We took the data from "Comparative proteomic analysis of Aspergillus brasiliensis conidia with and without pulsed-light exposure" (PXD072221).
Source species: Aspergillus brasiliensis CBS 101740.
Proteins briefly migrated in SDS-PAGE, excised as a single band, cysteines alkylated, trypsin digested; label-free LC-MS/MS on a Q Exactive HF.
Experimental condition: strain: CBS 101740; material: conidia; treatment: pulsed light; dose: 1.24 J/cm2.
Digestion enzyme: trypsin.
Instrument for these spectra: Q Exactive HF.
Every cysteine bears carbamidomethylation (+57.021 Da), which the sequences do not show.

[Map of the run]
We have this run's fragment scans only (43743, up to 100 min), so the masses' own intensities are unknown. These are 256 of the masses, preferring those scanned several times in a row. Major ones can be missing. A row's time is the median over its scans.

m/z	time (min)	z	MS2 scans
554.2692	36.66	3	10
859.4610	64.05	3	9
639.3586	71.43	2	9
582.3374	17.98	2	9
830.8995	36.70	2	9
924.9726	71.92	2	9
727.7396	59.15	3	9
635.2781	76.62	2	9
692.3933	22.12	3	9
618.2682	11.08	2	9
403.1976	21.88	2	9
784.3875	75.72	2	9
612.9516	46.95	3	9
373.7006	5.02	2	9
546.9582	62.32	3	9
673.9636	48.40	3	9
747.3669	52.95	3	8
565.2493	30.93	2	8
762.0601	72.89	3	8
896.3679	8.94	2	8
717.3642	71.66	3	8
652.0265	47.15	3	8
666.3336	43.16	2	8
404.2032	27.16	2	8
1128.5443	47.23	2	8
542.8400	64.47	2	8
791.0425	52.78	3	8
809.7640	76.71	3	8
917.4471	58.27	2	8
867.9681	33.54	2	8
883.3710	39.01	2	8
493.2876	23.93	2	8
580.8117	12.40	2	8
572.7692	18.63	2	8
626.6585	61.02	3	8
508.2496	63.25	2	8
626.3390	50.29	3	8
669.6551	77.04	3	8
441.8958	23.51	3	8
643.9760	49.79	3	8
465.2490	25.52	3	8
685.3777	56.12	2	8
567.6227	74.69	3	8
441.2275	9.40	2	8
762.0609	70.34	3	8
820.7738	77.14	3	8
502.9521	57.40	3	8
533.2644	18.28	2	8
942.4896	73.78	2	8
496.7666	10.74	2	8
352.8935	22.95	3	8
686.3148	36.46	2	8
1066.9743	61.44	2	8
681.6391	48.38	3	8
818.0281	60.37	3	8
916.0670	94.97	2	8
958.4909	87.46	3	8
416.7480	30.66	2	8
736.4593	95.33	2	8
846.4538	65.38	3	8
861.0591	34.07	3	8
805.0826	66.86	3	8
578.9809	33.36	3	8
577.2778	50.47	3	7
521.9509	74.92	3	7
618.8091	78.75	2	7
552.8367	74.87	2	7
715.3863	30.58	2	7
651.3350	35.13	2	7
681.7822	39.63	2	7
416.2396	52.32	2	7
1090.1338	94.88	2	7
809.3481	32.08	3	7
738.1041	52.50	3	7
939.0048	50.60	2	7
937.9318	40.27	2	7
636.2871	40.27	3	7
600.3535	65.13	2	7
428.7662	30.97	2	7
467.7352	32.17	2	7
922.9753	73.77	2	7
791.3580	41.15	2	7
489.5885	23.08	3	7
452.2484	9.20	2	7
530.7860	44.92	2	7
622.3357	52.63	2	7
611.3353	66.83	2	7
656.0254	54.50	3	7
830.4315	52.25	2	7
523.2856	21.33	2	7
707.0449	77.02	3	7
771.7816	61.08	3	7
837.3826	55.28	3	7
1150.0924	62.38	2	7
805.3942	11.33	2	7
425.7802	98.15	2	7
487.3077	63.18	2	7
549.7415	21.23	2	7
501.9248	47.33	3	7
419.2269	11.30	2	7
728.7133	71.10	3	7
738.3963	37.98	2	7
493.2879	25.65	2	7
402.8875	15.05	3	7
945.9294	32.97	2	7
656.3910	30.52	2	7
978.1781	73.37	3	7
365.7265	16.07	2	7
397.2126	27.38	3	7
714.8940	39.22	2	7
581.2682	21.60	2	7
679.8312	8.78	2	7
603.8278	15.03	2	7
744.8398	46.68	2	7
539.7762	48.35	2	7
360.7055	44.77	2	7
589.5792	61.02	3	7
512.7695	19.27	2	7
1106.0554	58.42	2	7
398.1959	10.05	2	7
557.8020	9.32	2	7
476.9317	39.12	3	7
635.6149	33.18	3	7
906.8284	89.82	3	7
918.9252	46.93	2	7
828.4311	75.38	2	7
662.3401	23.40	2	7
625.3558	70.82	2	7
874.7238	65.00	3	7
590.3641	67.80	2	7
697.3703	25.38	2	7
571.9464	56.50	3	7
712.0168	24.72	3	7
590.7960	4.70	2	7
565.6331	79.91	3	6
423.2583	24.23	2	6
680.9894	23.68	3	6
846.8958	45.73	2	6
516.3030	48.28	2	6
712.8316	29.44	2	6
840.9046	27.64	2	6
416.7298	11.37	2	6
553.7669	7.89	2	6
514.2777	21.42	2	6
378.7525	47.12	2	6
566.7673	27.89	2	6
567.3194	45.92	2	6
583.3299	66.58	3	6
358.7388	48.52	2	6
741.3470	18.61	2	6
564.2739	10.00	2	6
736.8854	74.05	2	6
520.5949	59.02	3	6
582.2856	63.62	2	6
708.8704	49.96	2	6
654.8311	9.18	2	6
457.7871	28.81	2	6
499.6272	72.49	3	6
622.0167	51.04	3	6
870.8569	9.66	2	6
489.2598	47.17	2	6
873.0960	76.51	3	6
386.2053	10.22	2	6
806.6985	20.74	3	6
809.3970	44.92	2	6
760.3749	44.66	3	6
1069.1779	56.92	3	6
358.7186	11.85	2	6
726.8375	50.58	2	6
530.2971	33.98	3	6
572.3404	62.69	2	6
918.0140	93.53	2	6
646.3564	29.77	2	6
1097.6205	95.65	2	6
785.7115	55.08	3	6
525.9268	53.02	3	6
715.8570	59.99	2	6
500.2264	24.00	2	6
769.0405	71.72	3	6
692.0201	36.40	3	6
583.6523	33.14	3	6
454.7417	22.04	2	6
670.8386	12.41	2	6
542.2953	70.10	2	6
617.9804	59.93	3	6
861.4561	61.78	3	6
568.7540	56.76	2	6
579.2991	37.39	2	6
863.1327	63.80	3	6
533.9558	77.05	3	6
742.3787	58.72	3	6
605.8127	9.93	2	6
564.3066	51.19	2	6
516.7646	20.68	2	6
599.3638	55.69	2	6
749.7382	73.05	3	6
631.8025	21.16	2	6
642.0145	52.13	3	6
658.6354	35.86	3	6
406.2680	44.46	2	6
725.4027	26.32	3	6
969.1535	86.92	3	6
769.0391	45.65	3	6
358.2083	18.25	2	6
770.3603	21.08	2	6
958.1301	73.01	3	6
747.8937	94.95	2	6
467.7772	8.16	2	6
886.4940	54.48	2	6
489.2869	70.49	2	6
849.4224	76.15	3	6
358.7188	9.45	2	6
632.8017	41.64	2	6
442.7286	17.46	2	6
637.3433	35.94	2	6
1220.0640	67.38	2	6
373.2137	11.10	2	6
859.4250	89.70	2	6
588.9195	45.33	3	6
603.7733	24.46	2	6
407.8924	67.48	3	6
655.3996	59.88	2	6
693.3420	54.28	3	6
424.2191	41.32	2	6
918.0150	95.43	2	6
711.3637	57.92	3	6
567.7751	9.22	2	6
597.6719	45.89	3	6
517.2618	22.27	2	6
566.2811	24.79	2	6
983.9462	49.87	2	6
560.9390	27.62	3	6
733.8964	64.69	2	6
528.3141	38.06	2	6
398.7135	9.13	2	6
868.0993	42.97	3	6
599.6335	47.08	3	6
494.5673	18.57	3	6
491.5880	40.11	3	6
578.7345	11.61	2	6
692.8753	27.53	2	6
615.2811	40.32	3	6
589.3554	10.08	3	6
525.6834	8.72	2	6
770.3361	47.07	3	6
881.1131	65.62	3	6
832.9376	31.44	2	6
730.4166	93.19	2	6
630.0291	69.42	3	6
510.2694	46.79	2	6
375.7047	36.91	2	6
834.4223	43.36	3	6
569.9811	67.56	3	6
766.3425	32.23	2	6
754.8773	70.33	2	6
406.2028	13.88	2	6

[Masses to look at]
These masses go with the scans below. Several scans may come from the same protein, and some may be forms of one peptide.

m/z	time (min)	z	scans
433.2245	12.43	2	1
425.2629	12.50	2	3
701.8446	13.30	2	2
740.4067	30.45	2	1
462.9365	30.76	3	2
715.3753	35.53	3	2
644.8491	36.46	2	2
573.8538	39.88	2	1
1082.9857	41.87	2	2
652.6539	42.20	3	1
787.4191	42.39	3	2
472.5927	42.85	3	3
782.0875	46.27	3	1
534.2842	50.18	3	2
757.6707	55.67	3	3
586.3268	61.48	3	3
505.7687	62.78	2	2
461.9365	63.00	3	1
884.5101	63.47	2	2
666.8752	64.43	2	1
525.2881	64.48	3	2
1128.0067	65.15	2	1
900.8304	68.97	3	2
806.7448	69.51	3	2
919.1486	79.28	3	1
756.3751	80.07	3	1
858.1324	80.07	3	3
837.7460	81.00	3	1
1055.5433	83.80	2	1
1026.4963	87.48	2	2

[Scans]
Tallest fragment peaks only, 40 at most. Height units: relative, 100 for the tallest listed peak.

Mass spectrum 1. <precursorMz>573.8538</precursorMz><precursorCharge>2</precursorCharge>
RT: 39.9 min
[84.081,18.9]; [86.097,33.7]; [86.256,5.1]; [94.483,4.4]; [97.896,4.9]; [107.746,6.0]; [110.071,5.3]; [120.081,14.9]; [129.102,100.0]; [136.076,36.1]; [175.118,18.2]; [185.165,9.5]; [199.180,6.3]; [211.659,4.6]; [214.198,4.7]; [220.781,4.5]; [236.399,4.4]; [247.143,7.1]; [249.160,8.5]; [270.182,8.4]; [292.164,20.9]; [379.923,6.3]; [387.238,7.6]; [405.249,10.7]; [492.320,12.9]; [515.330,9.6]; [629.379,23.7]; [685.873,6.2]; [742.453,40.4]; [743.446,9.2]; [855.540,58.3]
Identified fragments:
  175.118 y1
  515.330 y5
  629.379 y6
  742.453 y7
  855.540 y8
  492.320 y9++
  292.164 b2
  405.249 b3
  387.238 b3-H2O
  84.081 K-NH3 immonium
  86.097 L/I immonium
  136.076 Y immonium
Top hit: YKLLNGLAVR, near certain
Protein: 40S ribosomal protein S3 (ASPBRDRAFT_155391, A0A1L9UFR2)

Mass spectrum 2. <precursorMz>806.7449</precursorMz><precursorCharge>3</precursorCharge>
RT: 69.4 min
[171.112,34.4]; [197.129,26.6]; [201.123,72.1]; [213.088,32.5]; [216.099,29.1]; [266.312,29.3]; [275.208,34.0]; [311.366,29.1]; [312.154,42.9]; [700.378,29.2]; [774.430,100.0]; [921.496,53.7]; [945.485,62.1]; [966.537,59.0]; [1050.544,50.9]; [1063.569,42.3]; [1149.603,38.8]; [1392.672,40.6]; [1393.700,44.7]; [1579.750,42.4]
Identified fragments:
  275.208 y2
  774.430 y7
  921.496 y8
  1050.544 y9
  1149.603 y10
  945.485 y16++
  201.123 b2
  213.088 int. PD
  216.099 int. TN
  312.154 int. PDV
Top hit: ISITNPDVWNEVEFPSESVKK, very likely
Protein: Eukaryotic translation initiation factor 2 subunit alpha (ASPBRDRAFT_38217, A0A1L9UW80)

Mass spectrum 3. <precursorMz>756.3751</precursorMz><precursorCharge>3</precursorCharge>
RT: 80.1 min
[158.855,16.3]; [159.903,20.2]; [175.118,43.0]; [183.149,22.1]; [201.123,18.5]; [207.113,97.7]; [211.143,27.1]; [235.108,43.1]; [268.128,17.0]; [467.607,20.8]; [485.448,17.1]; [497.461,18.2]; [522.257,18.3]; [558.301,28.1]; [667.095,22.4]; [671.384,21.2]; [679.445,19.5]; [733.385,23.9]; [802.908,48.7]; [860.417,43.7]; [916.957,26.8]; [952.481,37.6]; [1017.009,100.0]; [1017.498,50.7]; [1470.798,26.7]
Identified fragments:
  175.118 y1
  558.301 y5
  671.384 y6
  802.908 y13++
  860.417 y14++
  916.957 y15++
  952.481 y16++
  1017.009 y17++
  235.108 b2
  207.113 a2
Top hit: SFEALDSWRDEFLIQASPR, very likely
Protein: Ras-related protein Rab7 (ASPBRDRAFT_133696, A0A1L9U945)

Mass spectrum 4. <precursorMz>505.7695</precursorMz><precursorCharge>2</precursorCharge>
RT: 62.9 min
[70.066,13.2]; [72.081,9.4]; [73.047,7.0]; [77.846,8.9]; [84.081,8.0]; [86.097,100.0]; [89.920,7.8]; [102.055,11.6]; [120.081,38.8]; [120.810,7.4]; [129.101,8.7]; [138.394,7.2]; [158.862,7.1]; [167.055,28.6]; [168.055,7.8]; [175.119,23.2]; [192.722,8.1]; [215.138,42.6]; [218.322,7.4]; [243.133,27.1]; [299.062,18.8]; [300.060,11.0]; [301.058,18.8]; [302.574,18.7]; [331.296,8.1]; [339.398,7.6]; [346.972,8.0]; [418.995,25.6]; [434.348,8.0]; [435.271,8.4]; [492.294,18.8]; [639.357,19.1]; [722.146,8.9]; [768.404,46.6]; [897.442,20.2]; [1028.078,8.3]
Identified fragments:
  175.119 y1
  435.271 y3
  492.294 y4
  639.357 y5
  768.404 y6
  897.442 y7
  243.133 b2
  215.138 a2
  86.097 L/I immonium
  102.055 E immonium
  120.081 F immonium
Top hit: LEEFGFLR, near certain
Protein: ABC transporter domain-containing protein (ASPBRDRAFT_29354, A0A1L9UKX1)

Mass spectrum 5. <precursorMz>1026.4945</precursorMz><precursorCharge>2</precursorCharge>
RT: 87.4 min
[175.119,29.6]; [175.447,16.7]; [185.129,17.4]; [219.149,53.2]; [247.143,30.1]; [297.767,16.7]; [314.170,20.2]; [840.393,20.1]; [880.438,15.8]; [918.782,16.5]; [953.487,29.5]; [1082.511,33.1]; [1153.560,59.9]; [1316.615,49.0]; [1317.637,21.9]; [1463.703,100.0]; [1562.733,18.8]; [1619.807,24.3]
Identified fragments:
  175.119 y1
  840.393 y6
  953.487 y7
  1082.511 y8
  1153.560 y9
  1316.615 y10
  1463.703 y11
  1562.733 y12
  1619.807 y13
  247.143 b2
  219.149 a2
  314.170 int. AEL
Top hit: FVADGVFYAELNEFFQR, near certain
Protein: 40S ribosomal protein S3 (ASPBRDRAFT_155391, A0A1L9UFR2)

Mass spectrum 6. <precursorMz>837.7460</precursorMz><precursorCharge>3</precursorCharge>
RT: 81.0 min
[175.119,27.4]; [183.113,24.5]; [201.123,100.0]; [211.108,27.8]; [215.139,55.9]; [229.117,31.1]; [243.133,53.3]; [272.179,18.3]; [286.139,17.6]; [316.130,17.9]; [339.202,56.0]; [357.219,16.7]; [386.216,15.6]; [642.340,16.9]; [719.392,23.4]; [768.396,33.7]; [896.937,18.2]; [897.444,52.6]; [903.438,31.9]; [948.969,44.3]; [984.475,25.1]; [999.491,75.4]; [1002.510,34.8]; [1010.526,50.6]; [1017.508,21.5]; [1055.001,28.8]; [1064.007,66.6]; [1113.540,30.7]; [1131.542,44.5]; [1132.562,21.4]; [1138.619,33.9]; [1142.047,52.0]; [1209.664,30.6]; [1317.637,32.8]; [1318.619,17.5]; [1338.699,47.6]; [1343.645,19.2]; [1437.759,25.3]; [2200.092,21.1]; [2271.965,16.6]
Against scan 4, the neutral mass is about 1500.69 Da heavier. Shared peaks include scan 4's y1, y6 and y7.
Identified fragments:
  175.119 y1
  768.396 y6
  897.444 y7
  1010.526 y8
  1138.619 y9
  1209.664 y10
  1338.699 y11
  1437.759 y12
  719.392 y12++
  948.969 y16++
  999.491 y17++
  1064.007 y18++
  1113.540 y19++
  1142.047 y20++
  229.117 b2
  286.139 b3
  896.937 y15-NH3++
  1055.001 y18-H2O++
  211.108 b2-H2O
  201.123 a2
  215.139 int. LE-CO
  243.133 int. LE
Top hit: EVGVETSQEDVEAKLEEFGFLR, near certain
Protein: ABC transporter domain-containing protein (ASPBRDRAFT_29354, A0A1L9UKX1)

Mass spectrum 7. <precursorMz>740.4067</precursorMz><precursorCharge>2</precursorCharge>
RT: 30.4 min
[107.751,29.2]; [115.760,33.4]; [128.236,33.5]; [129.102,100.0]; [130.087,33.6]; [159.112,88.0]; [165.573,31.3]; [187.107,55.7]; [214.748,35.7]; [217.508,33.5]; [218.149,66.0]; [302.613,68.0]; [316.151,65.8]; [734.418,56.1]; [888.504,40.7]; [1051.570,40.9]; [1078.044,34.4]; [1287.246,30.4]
Identified fragments:
  218.149 y2
  888.504 y8
  1051.570 y9
  187.107 b2
  316.151 b3
  129.102 y1-H2O
  130.087 y1-NH3
  159.112 a2
Top hit: SVELYKQTIAEAK, very likely
Protein: Phosphoglycerate kinase (ASPBRDRAFT_121608, A0A1L9UQT3)

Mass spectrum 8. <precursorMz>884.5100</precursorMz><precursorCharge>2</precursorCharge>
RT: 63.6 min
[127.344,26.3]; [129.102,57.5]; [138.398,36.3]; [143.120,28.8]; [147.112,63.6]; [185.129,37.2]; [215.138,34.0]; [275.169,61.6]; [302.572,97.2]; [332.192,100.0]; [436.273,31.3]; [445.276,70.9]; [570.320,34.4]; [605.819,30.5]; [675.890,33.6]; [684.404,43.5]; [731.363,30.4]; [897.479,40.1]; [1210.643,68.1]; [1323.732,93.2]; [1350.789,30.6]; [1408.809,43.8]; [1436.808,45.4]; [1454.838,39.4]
Identified fragments:
  147.112 y1
  275.169 y3
  332.192 y4
  445.276 y5
  684.404 y13++
  1454.838 y14
  185.129 b2
  570.320 b10++
  1210.643 b11
  605.819 b11++
  1323.732 b12
  1436.808 b13
  129.102 y1-H2O
  1350.789 y13-NH3
  675.890 y13-NH3++
Top hit: ALESPQRPFLAILGGAK, near certain
Protein: Phosphoglycerate kinase (ASPBRDRAFT_121608, A0A1L9UQT3)

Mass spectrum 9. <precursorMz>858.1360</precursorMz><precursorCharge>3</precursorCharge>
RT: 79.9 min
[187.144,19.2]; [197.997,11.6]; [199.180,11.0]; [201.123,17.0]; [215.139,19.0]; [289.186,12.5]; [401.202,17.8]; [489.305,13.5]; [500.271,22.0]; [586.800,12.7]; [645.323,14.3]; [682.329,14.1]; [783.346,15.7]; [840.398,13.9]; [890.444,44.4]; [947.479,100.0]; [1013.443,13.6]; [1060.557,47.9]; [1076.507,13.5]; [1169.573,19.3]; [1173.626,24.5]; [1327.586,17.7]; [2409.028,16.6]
Identified fragments:
  289.186 y3
  489.305 y5
  947.479 y11
  1060.557 y12
  215.139 b2
  401.202 b4
  500.271 b5
  201.123 y2-NH3
  1169.573 b13-H2O
  187.144 a2
Top hit: TLDAVVSAAQSGSIVIIGGGDTATVAAK, very likely
Protein: Phosphoglycerate kinase (ASPBRDRAFT_121608, A0A1L9UQT3)

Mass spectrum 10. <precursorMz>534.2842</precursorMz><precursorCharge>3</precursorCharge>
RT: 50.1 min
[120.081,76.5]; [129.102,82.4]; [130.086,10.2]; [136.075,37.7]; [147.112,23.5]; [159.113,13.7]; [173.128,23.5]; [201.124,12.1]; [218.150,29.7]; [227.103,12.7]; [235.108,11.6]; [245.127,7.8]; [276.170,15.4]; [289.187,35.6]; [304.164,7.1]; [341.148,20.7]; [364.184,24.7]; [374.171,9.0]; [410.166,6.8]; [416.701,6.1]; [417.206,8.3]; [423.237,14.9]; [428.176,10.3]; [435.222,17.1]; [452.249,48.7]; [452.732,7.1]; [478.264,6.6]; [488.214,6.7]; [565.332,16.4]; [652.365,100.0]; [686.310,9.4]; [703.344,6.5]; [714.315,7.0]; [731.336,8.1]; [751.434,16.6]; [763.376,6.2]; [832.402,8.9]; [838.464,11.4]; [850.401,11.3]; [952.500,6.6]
Identified fragments:
  147.112 y1
  218.150 y2
  289.187 y3
  452.249 y4
  565.332 y5
  652.365 y6
  751.434 y7
  838.464 y8
  952.500 y9
  276.170 b2
  423.237 b3
  763.376 b6
  850.401 b7
  129.102 y1-H2O
  130.086 y1-NH3
  201.124 y2-NH3
  435.222 y4-NH3
  832.402 b7-H2O
  416.701 b7-H2O++
  227.103 int. PE
  235.108 int. YA
  245.127 int. FP
  364.184 int. SLY
  374.171 int. FPE
  428.176 int. PENS
  488.214 int. FPEN
  120.081 F immonium
  136.075 Y immonium
Top hit: FKFPENSVSLYAAK, near certain
Protein: 40S ribosomal protein S3 (ASPBRDRAFT_155391, A0A1L9UFR2)

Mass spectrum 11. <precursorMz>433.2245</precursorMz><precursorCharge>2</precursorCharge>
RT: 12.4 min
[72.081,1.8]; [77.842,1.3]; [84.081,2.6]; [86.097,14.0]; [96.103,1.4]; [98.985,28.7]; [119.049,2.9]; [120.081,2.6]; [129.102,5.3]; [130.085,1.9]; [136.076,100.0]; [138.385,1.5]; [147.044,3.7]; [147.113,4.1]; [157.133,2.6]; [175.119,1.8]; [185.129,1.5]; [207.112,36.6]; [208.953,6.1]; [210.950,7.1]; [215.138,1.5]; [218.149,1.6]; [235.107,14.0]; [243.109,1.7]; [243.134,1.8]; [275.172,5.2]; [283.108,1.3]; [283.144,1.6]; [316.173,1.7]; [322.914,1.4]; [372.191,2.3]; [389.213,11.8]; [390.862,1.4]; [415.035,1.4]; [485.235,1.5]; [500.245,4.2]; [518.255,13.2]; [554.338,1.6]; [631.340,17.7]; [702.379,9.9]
Identified fragments:
  147.113 y1
  218.149 y2
  275.172 y3
  389.213 y4
  518.255 y5
  631.340 y6
  316.173 y6++
  702.379 y7
  235.107 b2
  129.102 y1-H2O
  130.085 y1-NH3
  372.191 y4-NH3
  500.245 y5-H2O
  207.112 a2
  157.133 int. AI-CO
  185.129 int. AI
  215.138 int. IE-CO
  243.109 int. NGA
  243.134 int. IE
  84.081 K-NH3 immonium
  86.097 L/I immonium
  136.076 Y immonium
Top hit: YAIENGAK, near certain
Protein: Phosphoglycerate kinase (ASPBRDRAFT_121608, A0A1L9UQT3)

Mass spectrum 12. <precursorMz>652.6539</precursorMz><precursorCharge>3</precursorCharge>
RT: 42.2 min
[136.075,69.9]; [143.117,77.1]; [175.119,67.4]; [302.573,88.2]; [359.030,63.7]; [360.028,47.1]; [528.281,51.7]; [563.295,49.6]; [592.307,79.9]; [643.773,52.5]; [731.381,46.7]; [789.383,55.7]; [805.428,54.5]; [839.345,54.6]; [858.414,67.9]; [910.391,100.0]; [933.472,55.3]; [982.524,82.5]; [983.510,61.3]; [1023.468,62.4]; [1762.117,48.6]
Identified fragments:
  175.119 y1
  563.295 y4
  805.428 y6
  933.472 y7
  839.345 b8
  910.391 b9
  1023.468 b10
  143.117 a2
Top hit: AVTEHDDAALQELMEKR, very likely
Protein: Eukaryotic translation initiation factor 2 subunit alpha (ASPBRDRAFT_38217, A0A1L9UW80)

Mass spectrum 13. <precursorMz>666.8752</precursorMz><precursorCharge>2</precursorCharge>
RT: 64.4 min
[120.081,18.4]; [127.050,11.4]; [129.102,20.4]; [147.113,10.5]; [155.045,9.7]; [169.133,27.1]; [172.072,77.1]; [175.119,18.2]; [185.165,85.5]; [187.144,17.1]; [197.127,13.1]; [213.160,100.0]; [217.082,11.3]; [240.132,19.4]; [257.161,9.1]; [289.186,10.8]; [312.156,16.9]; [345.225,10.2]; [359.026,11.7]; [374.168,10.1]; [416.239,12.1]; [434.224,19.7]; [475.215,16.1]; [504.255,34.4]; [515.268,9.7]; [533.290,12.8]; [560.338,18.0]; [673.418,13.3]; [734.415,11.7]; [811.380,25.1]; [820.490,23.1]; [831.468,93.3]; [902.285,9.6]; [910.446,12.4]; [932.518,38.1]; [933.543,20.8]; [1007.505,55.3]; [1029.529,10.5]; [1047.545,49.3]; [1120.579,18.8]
Identified fragments:
  147.113 y1
  434.224 y4
  533.290 y5
  811.380 y7
  910.446 y8
  1007.505 y9
  504.255 y9++
  1120.579 y10
  213.160 b2
  129.102 y1-H2O
  185.165 a2
  312.156 int. PVD
  475.215 int. PVDY
Top hit: IVLPVDYVTADK, near certain
Protein: Phosphoglycerate kinase (ASPBRDRAFT_121608, A0A1L9UQT3)
Likely co-fragmented peptide: GNIDTPFELAVR (2+, m/z 666.35): b2 172.072, y1 175.119, y3 345.225, y6 734.415, y7 831.468, y8 932.518, y9 1047.545

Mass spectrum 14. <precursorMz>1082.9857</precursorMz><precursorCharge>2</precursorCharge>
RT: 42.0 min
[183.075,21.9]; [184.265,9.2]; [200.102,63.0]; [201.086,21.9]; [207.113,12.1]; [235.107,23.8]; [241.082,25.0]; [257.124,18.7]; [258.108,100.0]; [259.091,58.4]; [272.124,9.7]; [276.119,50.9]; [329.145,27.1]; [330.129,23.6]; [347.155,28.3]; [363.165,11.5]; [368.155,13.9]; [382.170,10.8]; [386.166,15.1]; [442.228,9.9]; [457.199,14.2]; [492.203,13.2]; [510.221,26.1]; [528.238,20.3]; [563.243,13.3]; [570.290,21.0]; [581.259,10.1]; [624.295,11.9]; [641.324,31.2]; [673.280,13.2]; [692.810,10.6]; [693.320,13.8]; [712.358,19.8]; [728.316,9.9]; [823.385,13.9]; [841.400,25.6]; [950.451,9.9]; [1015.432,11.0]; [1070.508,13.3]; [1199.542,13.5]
Identified fragments:
  276.119 y2
  347.155 y3
  510.221 y4
  581.259 y5
  442.228 b4
  570.290 b5
  641.324 b6
  712.358 b7
  841.400 b8
  1070.508 b10
  1199.542 b11
  258.108 y2-H2O
  259.091 y2-NH3
  329.145 y3-H2O
  330.129 y3-NH3
  492.203 y4-H2O
  563.243 y5-H2O
  624.295 b6-NH3
  823.385 b8-H2O
  183.075 int. AE-H2O
  200.102 int. QA
  201.086 int. AE
  207.113 int. AY-CO
  235.107 int. AY
  257.124 int. QQ
  272.124 int. AAE
  363.165 int. YAQ
  368.155 int. EQQ-H2O
  386.166 int. EQQ
  457.199 int. AEQQ
Top hit: LAEQQAAETQEGAGAEAYAQE, near certain
Protein: 40S ribosomal protein S3 (ASPBRDRAFT_155391, A0A1L9UFR2)

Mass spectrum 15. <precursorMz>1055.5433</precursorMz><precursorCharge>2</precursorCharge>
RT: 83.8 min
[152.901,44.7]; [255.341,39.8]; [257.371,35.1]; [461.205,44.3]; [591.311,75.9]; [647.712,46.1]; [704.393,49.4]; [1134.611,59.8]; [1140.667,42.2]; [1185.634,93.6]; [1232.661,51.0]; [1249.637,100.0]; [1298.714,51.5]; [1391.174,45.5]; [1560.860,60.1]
Identified fragments:
  591.311 y5
  704.393 y6
  1134.611 y10
  1249.637 y11
Top hit: LLEYDNIDGM(ox)ILLSELSR, toss-up
Protein: Eukaryotic translation initiation factor 2 subunit alpha (ASPBRDRAFT_38217, A0A1L9UW80), if the peptide is right

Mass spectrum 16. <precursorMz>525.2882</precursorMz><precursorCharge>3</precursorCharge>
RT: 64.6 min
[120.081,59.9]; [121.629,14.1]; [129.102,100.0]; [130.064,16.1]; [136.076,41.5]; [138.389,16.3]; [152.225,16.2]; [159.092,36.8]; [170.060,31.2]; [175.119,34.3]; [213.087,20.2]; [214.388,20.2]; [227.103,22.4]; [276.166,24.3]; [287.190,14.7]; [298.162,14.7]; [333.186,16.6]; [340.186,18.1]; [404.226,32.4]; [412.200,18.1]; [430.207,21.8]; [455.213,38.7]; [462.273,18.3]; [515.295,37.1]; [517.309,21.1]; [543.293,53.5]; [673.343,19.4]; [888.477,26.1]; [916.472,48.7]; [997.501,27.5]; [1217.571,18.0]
Identified fragments: none
Top hit: none found

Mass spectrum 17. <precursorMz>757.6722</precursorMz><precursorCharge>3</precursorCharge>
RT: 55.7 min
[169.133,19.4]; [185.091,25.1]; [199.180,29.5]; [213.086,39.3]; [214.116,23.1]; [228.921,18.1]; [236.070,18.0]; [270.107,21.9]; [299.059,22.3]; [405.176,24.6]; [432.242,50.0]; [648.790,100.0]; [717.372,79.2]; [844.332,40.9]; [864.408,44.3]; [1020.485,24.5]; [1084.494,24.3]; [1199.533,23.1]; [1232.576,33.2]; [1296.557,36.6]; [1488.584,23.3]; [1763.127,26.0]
Identified fragments:
  432.242 y4
  717.372 y7
  864.408 y8
  1084.494 y10
  1199.533 y11
  1296.557 y12
  648.790 y12++
  1232.576 y12-CH4SO
  844.332 b9-H2O
  185.091 int. PD-CO
  213.086 int. PD
  270.107 int. PDG
Top hit: TGTATDEEGIPDGYM(ox)GLDVGEK, very likely
Protein: Phosphoglycerate kinase (ASPBRDRAFT_121608, A0A1L9UQT3)

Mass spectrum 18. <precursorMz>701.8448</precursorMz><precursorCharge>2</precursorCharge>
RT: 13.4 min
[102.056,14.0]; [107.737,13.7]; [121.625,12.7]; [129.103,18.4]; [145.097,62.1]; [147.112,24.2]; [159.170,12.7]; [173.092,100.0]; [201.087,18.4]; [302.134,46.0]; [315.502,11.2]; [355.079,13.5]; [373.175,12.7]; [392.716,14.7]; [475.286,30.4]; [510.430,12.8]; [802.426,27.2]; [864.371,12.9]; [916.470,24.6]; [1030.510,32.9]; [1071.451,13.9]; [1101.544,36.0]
Identified fragments:
  147.112 y1
  475.286 y4
  802.426 y7
  916.470 y8
  1030.510 y9
  1101.544 y10
  173.092 b2
  302.134 b3
  373.175 b4
  129.103 y1-H2O
  392.716 y7-H2O++
  145.097 a2
  201.087 int. AE
  102.056 E immonium
Top hit: TAEANNTPESQIK, near certain
Protein: Eukaryotic translation initiation factor 2 subunit alpha (ASPBRDRAFT_38217, A0A1L9UW80)

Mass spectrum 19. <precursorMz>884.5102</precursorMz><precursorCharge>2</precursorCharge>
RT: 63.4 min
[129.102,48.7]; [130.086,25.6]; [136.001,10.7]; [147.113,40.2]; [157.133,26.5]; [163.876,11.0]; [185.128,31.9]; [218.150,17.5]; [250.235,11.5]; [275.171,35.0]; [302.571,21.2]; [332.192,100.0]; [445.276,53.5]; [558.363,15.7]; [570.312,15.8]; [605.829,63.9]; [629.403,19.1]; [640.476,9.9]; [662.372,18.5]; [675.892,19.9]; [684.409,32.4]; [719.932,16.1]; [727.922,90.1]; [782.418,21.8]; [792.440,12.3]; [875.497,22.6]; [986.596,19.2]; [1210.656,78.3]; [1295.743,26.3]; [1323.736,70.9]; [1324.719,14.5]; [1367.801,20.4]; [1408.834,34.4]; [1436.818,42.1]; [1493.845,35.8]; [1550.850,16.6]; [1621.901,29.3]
Same precursor as scan 8 and at about the same time. Shared peaks include scan 8's b11++, b12, b13, y1, y3, y4, y5 and y13++.
Identified fragments:
  147.113 y1
  218.150 y2
  275.171 y3
  332.192 y4
  445.276 y5
  558.363 y6
  629.403 y7
  986.596 y10
  1367.801 y13
  684.409 y13++
  727.922 y14++
  792.440 y15++
  185.128 b2
  782.418 b7
  570.312 b10++
  1210.656 b11
  605.829 b11++
  1323.736 b12
  662.372 b12++
  1436.818 b13
  1493.845 b14
  1550.850 b15
  1621.901 b16
  129.102 y1-H2O
  130.086 y1-NH3
  675.892 y13-NH3++
  157.133 a2
  1295.743 a12
  1408.834 a13
  875.497 parent-H2O++
Top hit: ALESPQRPFLAILGGAK, near certain
Protein: Phosphoglycerate kinase (ASPBRDRAFT_121608, A0A1L9UQT3)

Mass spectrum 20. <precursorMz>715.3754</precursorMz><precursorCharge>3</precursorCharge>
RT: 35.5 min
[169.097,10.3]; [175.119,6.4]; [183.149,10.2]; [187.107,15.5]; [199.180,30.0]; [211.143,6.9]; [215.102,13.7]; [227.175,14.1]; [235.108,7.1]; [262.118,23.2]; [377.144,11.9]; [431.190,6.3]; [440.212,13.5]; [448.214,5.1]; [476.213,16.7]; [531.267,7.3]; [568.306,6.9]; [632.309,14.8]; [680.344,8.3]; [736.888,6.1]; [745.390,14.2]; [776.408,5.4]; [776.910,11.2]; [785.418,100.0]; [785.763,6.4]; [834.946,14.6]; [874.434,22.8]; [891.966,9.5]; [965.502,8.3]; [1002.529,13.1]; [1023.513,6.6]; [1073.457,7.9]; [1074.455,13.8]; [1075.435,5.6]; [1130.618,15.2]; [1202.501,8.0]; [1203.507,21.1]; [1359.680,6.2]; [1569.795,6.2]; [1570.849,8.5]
Identified fragments:
  175.119 y1
  531.267 y4
  632.309 y5
  745.390 y6
  874.434 y7
  1002.529 y8
  1130.618 y9
  1359.680 y11
  680.344 y11++
  736.888 y12++
  1569.795 y13
  834.946 y14++
  891.966 y15++
  965.502 y16++
  215.102 b2
  476.213 b4
  785.418 b7
  776.408 y13-H2O++
  776.910 y13-NH3++
  187.107 a2
  448.214 a4
  183.149 int. PL-CO
  211.143 int. PL
  262.118 int. FN
  377.144 int. DFN
  440.212 int. PLND
  568.306 int. PLNDK
Top hit: VDFNVPLNDKKEITNNQR, near certain
Protein: Phosphoglycerate kinase (ASPBRDRAFT_121608, A0A1L9UQT3)

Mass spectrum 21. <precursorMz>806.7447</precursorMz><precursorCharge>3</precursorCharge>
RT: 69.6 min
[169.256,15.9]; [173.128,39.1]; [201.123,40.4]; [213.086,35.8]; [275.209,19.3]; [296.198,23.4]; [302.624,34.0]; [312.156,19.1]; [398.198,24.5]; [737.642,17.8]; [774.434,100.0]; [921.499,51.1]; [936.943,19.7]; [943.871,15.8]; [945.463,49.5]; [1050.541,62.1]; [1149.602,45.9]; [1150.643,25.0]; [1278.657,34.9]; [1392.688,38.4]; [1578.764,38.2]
The same precursor as scan 2 and at about the same time. The peaks in common include that scan's b2, y2, y7, y8, y9 and y10.
Identified fragments:
  275.209 y2
  774.434 y7
  921.499 y8
  1050.541 y9
  1149.602 y10
  1278.657 y11
  1392.688 y12
  1578.764 y13
  945.463 y16++
  201.123 b2
  936.943 y16-NH3++
  296.198 b3-H2O
  173.128 a2
  213.086 int. PD
  312.156 int. PDV
Top hit: ISITNPDVWNEVEFPSESVKK, near certain
Protein: Eukaryotic translation initiation factor 2 subunit alpha (ASPBRDRAFT_38217, A0A1L9UW80)

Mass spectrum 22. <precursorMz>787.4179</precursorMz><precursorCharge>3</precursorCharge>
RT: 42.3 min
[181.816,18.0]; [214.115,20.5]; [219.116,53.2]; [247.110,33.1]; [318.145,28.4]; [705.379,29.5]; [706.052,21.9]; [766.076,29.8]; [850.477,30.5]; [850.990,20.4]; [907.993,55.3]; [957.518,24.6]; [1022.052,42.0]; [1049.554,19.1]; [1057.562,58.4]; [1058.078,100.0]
Identified fragments:
  850.477 y15++
  907.993 y16++
  957.518 y17++
  1022.052 y18++
  1057.562 y19++
  705.379 y19+++
  247.110 b2
  318.145 b3
  219.116 a2
  766.076 parent-CH4SO+++
Top hit: M(ox)VAEVDQKEALASGQFRPLVR, very likely
Protein: ABC transporter domain-containing protein (ASPBRDRAFT_29354, A0A1L9UKX1)

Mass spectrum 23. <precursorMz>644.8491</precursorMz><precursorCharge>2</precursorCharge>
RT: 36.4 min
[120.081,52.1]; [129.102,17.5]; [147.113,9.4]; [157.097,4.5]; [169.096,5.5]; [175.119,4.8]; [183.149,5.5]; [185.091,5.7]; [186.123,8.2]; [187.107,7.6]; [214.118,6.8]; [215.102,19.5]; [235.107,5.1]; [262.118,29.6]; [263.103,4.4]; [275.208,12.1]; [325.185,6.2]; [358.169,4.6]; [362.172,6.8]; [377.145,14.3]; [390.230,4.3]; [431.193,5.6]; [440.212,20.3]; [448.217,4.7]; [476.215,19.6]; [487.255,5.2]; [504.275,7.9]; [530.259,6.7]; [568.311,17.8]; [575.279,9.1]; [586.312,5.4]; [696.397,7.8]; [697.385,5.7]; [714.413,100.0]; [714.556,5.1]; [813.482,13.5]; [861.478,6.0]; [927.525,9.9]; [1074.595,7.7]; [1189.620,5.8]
Against scan 20, the neutral mass is about 855.42 Da lighter. Recurring here: scan 20's b2 and b4. Moved by the same mass: that scan's y8 to 147.113 (y1 here).
Identified fragments:
  147.113 y1
  275.208 y2
  390.230 y3
  504.275 y4
  714.413 y6
  813.482 y7
  927.525 y8
  1074.595 y9
  1189.620 y10
  215.102 b2
  362.172 b3
  476.215 b4
  575.279 b5
  129.102 y1-H2O
  487.255 y4-NH3
  696.397 y6-H2O
  697.385 y6-NH3
  586.312 y10-H2O++
  187.107 a2
  448.217 a4
  186.123 int. NV-CO
  214.118 int. NV
  235.107 int. DF-CO
  262.118 int. FN
  263.103 int. DF
  325.185 int. PLN
  358.169 int. NDK
  377.145 int. DFN
  440.212 int. PLND
  568.311 int. PLNDK
  120.081 F immonium
Top hit: VDFNVPLNDKK, near certain
Protein: Phosphoglycerate kinase (ASPBRDRAFT_121608, A0A1L9UQT3)

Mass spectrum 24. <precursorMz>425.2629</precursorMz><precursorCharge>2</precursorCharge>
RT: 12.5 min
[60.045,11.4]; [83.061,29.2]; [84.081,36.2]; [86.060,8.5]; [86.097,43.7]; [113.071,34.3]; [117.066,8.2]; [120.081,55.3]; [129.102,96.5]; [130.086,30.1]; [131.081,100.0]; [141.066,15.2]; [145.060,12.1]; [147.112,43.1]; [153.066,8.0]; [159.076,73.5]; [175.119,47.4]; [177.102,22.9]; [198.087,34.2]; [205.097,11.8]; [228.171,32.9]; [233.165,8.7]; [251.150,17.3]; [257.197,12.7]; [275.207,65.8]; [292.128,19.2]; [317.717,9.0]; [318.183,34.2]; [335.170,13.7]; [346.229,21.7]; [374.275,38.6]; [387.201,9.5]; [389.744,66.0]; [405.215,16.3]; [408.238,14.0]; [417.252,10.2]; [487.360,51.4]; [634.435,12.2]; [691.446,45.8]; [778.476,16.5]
Identified fragments:
  147.112 y1
  275.207 y2
  374.275 y3
  487.360 y4
  317.717 y5++
  691.446 y6
  346.229 y6++
  778.476 y7
  389.744 y7++
  159.076 b2
  129.102 y1-H2O
  130.086 y1-NH3
  257.197 y2-H2O
  141.066 b2-H2O
  198.087 b3-H2O
  131.081 a2
  117.066 int. SG-CO
  145.060 int. SG
  177.102 int. GF-CO
  205.097 int. GF
  228.171 int. VK
  292.128 int. SGF
  318.183 int. GFL
  405.215 int. SGFL
  417.252 int. GFLV
  60.045 S immonium
  84.081 K-NH3 immonium
  86.097 L/I immonium
  120.081 F immonium
Top hit: ASGFLVKK, near certain
Protein: Phosphoglycerate kinase (ASPBRDRAFT_121608, A0A1L9UQT3)

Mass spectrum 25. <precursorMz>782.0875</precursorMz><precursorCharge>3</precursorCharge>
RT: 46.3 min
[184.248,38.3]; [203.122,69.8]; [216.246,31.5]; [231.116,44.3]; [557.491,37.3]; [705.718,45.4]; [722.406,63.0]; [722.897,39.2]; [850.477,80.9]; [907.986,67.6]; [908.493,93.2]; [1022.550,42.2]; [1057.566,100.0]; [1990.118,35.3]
Relative to scan 22, the neutral mass is about 15.99 Da lighter. Recurring here: scan 22's y15++, y16++ and y19++. Moved by the same mass: scan 22's b2 to 231.116.
Identified fragments:
  722.406 y13++
  850.477 y15++
  907.986 y16++
  1057.566 y19++
  231.116 b2
  203.122 a2
  908.493 y16++ M+1
Top hit: MVAEVDQKEALASGQFRPLVR, toss-up
Protein: ABC transporter domain-containing protein (ASPBRDRAFT_29354, A0A1L9UKX1), if the peptide is right

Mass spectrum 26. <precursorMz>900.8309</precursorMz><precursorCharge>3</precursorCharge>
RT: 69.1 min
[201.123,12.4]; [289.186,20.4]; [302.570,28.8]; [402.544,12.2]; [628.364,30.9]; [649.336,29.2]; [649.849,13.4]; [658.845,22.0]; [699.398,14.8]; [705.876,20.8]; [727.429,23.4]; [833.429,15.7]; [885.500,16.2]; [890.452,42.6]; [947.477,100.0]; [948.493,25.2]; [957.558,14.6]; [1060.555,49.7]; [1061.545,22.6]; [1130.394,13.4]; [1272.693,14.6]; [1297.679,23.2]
Compared with scan 9, this peptide measures about 128.08 Da heavier. Shared peaks include scan 9's y3, y11 and y12. Shifted by that mass: that scan's b5 to 628.364 (b6 here).
Identified fragments:
  289.186 y3
  833.429 y9
  890.452 y10
  947.477 y11
  1060.555 y12
  1272.693 y14
  628.364 b6
  727.429 b7
  885.500 b9
  201.123 y2-NH3
  1297.679 b14-H2O
  649.336 b14-H2O++
  705.876 b15-H2O++
Top hit: KTLDAVVSAAQSGSIVIIGGGDTATVAAK, very likely
Protein: Phosphoglycerate kinase (ASPBRDRAFT_121608, A0A1L9UQT3)

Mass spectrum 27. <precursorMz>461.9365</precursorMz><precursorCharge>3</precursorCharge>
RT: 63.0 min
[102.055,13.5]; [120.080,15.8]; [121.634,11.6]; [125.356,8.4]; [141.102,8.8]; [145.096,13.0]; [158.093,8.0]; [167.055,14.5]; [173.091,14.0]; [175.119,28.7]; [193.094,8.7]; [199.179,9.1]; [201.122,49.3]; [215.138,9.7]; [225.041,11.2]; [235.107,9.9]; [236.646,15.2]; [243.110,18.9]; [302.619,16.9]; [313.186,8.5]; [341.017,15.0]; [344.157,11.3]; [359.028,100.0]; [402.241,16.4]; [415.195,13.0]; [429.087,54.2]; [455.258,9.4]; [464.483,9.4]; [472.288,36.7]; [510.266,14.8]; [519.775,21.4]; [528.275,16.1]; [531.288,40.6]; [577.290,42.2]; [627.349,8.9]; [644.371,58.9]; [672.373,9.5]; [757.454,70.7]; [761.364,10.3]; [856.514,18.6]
Identified fragments:
  175.119 y1
  402.241 y3
  531.288 y4
  644.371 y5
  757.454 y6
  856.514 y7
  173.091 b2
  415.195 b5
  528.275 b6
  627.349 b7
  158.093 y1-NH3
  510.266 b6-H2O
  145.096 a2
  243.110 int. GGQ
  344.157 int. TGGQ
  102.055 E immonium
Top hit: ATGGQIVLLENLR, near certain
Protein: Phosphoglycerate kinase (ASPBRDRAFT_121608, A0A1L9UQT3)

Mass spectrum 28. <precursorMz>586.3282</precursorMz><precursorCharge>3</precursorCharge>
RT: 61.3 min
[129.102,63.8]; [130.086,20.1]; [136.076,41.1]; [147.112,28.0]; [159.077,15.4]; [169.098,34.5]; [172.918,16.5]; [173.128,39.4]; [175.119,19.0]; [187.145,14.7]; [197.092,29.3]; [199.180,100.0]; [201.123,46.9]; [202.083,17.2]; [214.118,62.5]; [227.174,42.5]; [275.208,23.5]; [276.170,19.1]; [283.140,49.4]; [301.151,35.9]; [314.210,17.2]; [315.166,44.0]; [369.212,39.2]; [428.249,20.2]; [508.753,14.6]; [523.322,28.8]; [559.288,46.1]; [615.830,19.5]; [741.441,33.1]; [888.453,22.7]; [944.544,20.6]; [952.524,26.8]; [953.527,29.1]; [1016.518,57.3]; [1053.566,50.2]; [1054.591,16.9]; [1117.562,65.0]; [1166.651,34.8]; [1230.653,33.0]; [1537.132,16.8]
Identified fragments:
  147.112 y1
  275.208 y2
  523.322 y4
  888.453 y7
  1016.518 y9
  1117.562 y10
  559.288 y10++
  1230.653 y11
  615.830 y11++
  214.118 b2
  301.151 b3
  741.441 b7
  129.102 y1-H2O
  130.086 y1-NH3
  952.524 y9-CH4SO
  1053.566 y10-CH4SO
  1166.651 y11-CH4SO
  197.092 b2-NH3
  283.140 b3-H2O
  159.077 int. TG
  173.128 int. SL-CO
  199.180 int. LI-CO
  201.123 int. SL
  202.083 int. NS
  227.174 int. LI
  276.170 int. FK
  315.166 int. NSL
  428.249 int. NSLI
  953.527 y9-CH4SO M+1
Top hit: VNSLIITGAM(ox)AFTFKK, near certain
Protein: Phosphoglycerate kinase (ASPBRDRAFT_121608, A0A1L9UQT3)

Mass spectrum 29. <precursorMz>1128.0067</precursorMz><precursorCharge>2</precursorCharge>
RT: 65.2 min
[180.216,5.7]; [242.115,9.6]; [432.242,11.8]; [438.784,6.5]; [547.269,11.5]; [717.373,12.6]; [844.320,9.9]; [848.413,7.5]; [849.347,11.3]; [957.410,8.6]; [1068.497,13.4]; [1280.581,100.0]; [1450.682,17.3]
Relative to scan 17, the neutral mass is about 16.00 Da lighter. The peaks in common include scan 17's y4 and y7. Moved by the same mass: scan 17's y8 to 848.413, y10 to 1068.497, y12 to 1280.581.
Identified fragments:
  432.242 y4
  547.269 y5
  717.373 y7
  848.413 y8
  1068.497 y10
  1280.581 y12
  1450.682 y14
  242.115 b3-H2O
  844.320 b9-H2O
  957.410 b10-H2O
Top hit: TGTATDEEGIPDGYMGLDVGEK, very likely
Protein: Phosphoglycerate kinase (ASPBRDRAFT_121608, A0A1L9UQT3)

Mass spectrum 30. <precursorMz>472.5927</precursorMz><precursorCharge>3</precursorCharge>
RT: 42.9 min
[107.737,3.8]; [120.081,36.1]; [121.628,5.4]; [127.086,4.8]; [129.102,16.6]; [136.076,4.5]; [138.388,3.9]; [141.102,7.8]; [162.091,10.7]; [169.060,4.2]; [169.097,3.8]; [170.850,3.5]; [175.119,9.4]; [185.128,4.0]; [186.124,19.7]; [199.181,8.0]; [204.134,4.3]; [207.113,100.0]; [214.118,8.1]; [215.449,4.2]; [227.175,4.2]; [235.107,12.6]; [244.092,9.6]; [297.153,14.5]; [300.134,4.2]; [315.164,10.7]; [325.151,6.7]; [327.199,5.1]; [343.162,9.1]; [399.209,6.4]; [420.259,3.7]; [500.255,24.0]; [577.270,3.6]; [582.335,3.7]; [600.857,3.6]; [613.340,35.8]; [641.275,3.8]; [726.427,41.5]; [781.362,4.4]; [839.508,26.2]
Identified fragments:
  175.119 y1
  399.209 y3
  500.255 y4
  613.340 y5
  726.427 y6
  839.508 y7
  420.259 y7++
  235.107 b2
  207.113 a2
  199.181 int. II-CO
  214.118 int. GGV
  227.175 int. II
  244.092 int. EGG
  327.199 int. GGVI
  343.162 int. EGGV
  120.081 F immonium
Top hit: SFEGGVIIITHSR, near certain
Protein: ABC transporter domain-containing protein (ASPBRDRAFT_29354, A0A1L9UKX1)

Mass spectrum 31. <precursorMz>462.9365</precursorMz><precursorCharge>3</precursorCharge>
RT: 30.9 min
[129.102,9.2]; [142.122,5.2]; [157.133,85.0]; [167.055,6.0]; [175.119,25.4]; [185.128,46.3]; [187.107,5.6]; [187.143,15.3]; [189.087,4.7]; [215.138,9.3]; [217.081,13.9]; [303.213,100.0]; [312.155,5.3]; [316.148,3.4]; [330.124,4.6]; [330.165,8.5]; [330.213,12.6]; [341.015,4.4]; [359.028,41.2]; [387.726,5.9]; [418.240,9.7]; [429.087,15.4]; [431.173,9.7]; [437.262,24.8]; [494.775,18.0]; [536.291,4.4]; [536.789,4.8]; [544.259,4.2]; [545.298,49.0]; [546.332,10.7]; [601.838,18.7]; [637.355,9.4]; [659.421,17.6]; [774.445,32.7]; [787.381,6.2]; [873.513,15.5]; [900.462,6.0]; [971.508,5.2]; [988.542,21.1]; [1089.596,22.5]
Identified fragments:
  175.119 y1
  303.213 y2
  418.240 y3
  546.332 y4
  659.421 y5
  330.213 y5++
  774.445 y6
  387.726 y6++
  873.513 y7
  437.262 y7++
  988.542 y8
  494.775 y8++
  1089.596 y9
  545.298 y9++
  601.838 y10++
  637.355 y11++
  185.128 b2
  971.508 y8-NH3
  536.291 y9-H2O++
  536.789 y9-NH3++
  157.133 a2
  187.143 int. IT-CO
  189.087 int. TD-CO
  215.138 int. IT
  217.081 int. TD
  312.155 int. ITD-H2O
  316.148 int. TDV
  330.165 int. ITD
  431.173 int. TDVD
Top hit: LAITDVDLKDKR, near certain
Protein: Phosphoglycerate kinase (ASPBRDRAFT_121608, A0A1L9UQT3)

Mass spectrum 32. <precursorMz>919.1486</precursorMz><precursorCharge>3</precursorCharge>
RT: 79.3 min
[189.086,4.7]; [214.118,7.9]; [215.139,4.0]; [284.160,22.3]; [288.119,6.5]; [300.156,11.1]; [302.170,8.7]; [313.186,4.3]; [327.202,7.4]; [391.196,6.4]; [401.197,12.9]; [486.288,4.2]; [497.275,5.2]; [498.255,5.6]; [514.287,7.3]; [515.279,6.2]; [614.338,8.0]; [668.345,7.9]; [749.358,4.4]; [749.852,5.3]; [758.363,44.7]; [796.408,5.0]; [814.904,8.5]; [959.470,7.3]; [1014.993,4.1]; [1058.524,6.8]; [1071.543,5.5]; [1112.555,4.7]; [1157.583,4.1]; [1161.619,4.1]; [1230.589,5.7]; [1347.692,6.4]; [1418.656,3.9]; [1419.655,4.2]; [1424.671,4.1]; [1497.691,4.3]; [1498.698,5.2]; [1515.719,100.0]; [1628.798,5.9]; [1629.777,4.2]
Identified fragments:
  668.345 y5
  796.408 y6
  959.470 y7
  1058.524 y8
  1230.589 y10
  1418.656 y12
  1515.719 y13
  758.363 y13++
  1628.798 y14
  814.904 y14++
  1014.993 y18++
  1071.543 y19++
  189.086 b2
  302.170 b3
  515.279 b5
  1497.691 y13-H2O
  1498.698 y13-NH3
  749.358 y13-H2O++
  749.852 y13-NH3++
  1112.555 y20-NH3++
  284.160 b3-H2O
  497.275 b5-H2O
  498.255 b5-NH3
  214.118 int. VN
  215.139 int. TL
  288.119 int. TGE
  300.156 int. GEL
  313.186 int. VNV
  327.202 int. LVN
  391.196 int. VYQ
  1419.655 y12 M+1
Top hit: STLVNVLTGELIPTSGDVYQHENIR, near certain
Protein: ABC transporter domain-containing protein (ASPBRDRAFT_29354, A0A1L9UKX1)

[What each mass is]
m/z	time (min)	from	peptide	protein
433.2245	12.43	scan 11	YAIENGAK	Phosphoglycerate kinase (A0A1L9UQT3)
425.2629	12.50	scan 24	ASGFLVKK	Phosphoglycerate kinase (A0A1L9UQT3)
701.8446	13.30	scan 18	TAEANNTPESQIK	Eukaryotic translation initiation factor 2 subunit alpha (A0A1L9UW80)
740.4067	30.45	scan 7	SVELYKQTIAEAK	Phosphoglycerate kinase (A0A1L9UQT3)
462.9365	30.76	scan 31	LAITDVDLKDKR	Phosphoglycerate kinase (A0A1L9UQT3)
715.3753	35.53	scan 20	VDFNVPLNDKKEITNNQR	Phosphoglycerate kinase (A0A1L9UQT3)
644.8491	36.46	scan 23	VDFNVPLNDKK	Phosphoglycerate kinase (A0A1L9UQT3)
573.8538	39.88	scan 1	YKLLNGLAVR	40S ribosomal protein S3 (A0A1L9UFR2)
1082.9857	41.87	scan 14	LAEQQAAETQEGAGAEAYAQE	40S ribosomal protein S3 (A0A1L9UFR2)
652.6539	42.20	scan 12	AVTEHDDAALQELMEKR	Eukaryotic translation initiation factor 2 subunit alpha (A0A1L9UW80)
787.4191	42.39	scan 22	M(ox)VAEVDQKEALASGQFRPLVR	ABC transporter domain-containing protein (A0A1L9UKX1)
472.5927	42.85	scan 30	SFEGGVIIITHSR	ABC transporter domain-containing protein (A0A1L9UKX1)
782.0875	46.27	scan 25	MVAEVDQKEALASGQFRPLVR (uncertain)	ABC transporter domain-containing protein (A0A1L9UKX1), if the peptide is right
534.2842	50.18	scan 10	FKFPENSVSLYAAK	40S ribosomal protein S3 (A0A1L9UFR2)
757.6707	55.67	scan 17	TGTATDEEGIPDGYM(ox)GLDVGEK	Phosphoglycerate kinase (A0A1L9UQT3)
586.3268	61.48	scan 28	VNSLIITGAM(ox)AFTFKK	Phosphoglycerate kinase (A0A1L9UQT3)
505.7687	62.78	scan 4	LEEFGFLR	ABC transporter domain-containing protein (A0A1L9UKX1)
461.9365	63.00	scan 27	ATGGQIVLLENLR	Phosphoglycerate kinase (A0A1L9UQT3)
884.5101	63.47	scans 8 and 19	ALESPQRPFLAILGGAK	Phosphoglycerate kinase (A0A1L9UQT3)
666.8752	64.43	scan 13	IVLPVDYVTADK	Phosphoglycerate kinase (A0A1L9UQT3)
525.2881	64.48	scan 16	unknown	-
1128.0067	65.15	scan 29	TGTATDEEGIPDGYMGLDVGEK	Phosphoglycerate kinase (A0A1L9UQT3)
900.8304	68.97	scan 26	KTLDAVVSAAQSGSIVIIGGGDTATVAAK	Phosphoglycerate kinase (A0A1L9UQT3)
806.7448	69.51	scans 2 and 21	ISITNPDVWNEVEFPSESVKK	Eukaryotic translation initiation factor 2 subunit alpha (A0A1L9UW80)
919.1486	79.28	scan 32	STLVNVLTGELIPTSGDVYQHENIR	ABC transporter domain-containing protein (A0A1L9UKX1)
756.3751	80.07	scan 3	SFEALDSWRDEFLIQASPR	Ras-related protein Rab7 (A0A1L9U945)
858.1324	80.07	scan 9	TLDAVVSAAQSGSIVIIGGGDTATVAAK	Phosphoglycerate kinase (A0A1L9UQT3)
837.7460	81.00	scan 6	EVGVETSQEDVEAKLEEFGFLR	ABC transporter domain-containing protein (A0A1L9UKX1)
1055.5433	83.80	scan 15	LLEYDNIDGM(ox)ILLSELSR (uncertain)	Eukaryotic translation initiation factor 2 subunit alpha (A0A1L9UW80), if the peptide is right
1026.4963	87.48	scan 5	FVADGVFYAELNEFFQR	40S ribosomal protein S3 (A0A1L9UFR2)

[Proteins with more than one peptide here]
- Scans 1, 5, 10 and 14: 4 peptides of 40S ribosomal protein S3 (ASPBRDRAFT_155391, A0A1L9UFR2). These scans cover residues 14-30, 80-93, 110-119 and 246-266 of its 266 residues.
- Scans 2, 12, 18 and 21: 3 peptides of Eukaryotic translation initiation factor 2 subunit alpha (ASPBRDRAFT_38217, A0A1L9UW80). These scans cover residues 147-167, 207-219 and 270-286 of its 308 residues. Scan 15 may belong here too.
- Scans 4, 6, 22, 30 and 32: 5 peptides of ABC transporter domain-containing protein (ASPBRDRAFT_29354, A0A1L9UKX1). These scans cover residues 536-557, 731-755, 875-895 and 964-976 of its 1064 residues. Scan 25 may belong here too.
- Scans 7, 8, 9, 11, 13, 17, 19, 20, 23, 24, 26, 27, 28, 29 and 31: 13 peptides of Phosphoglycerate kinase (ASPBRDRAFT_121608, A0A1L9UQT3). These scans cover residues 7-18, 23-40, 50-57, 111-123, 185-192, 200-216, 231-246, 280-291, 298-332 and 354-382 of its 417 residues.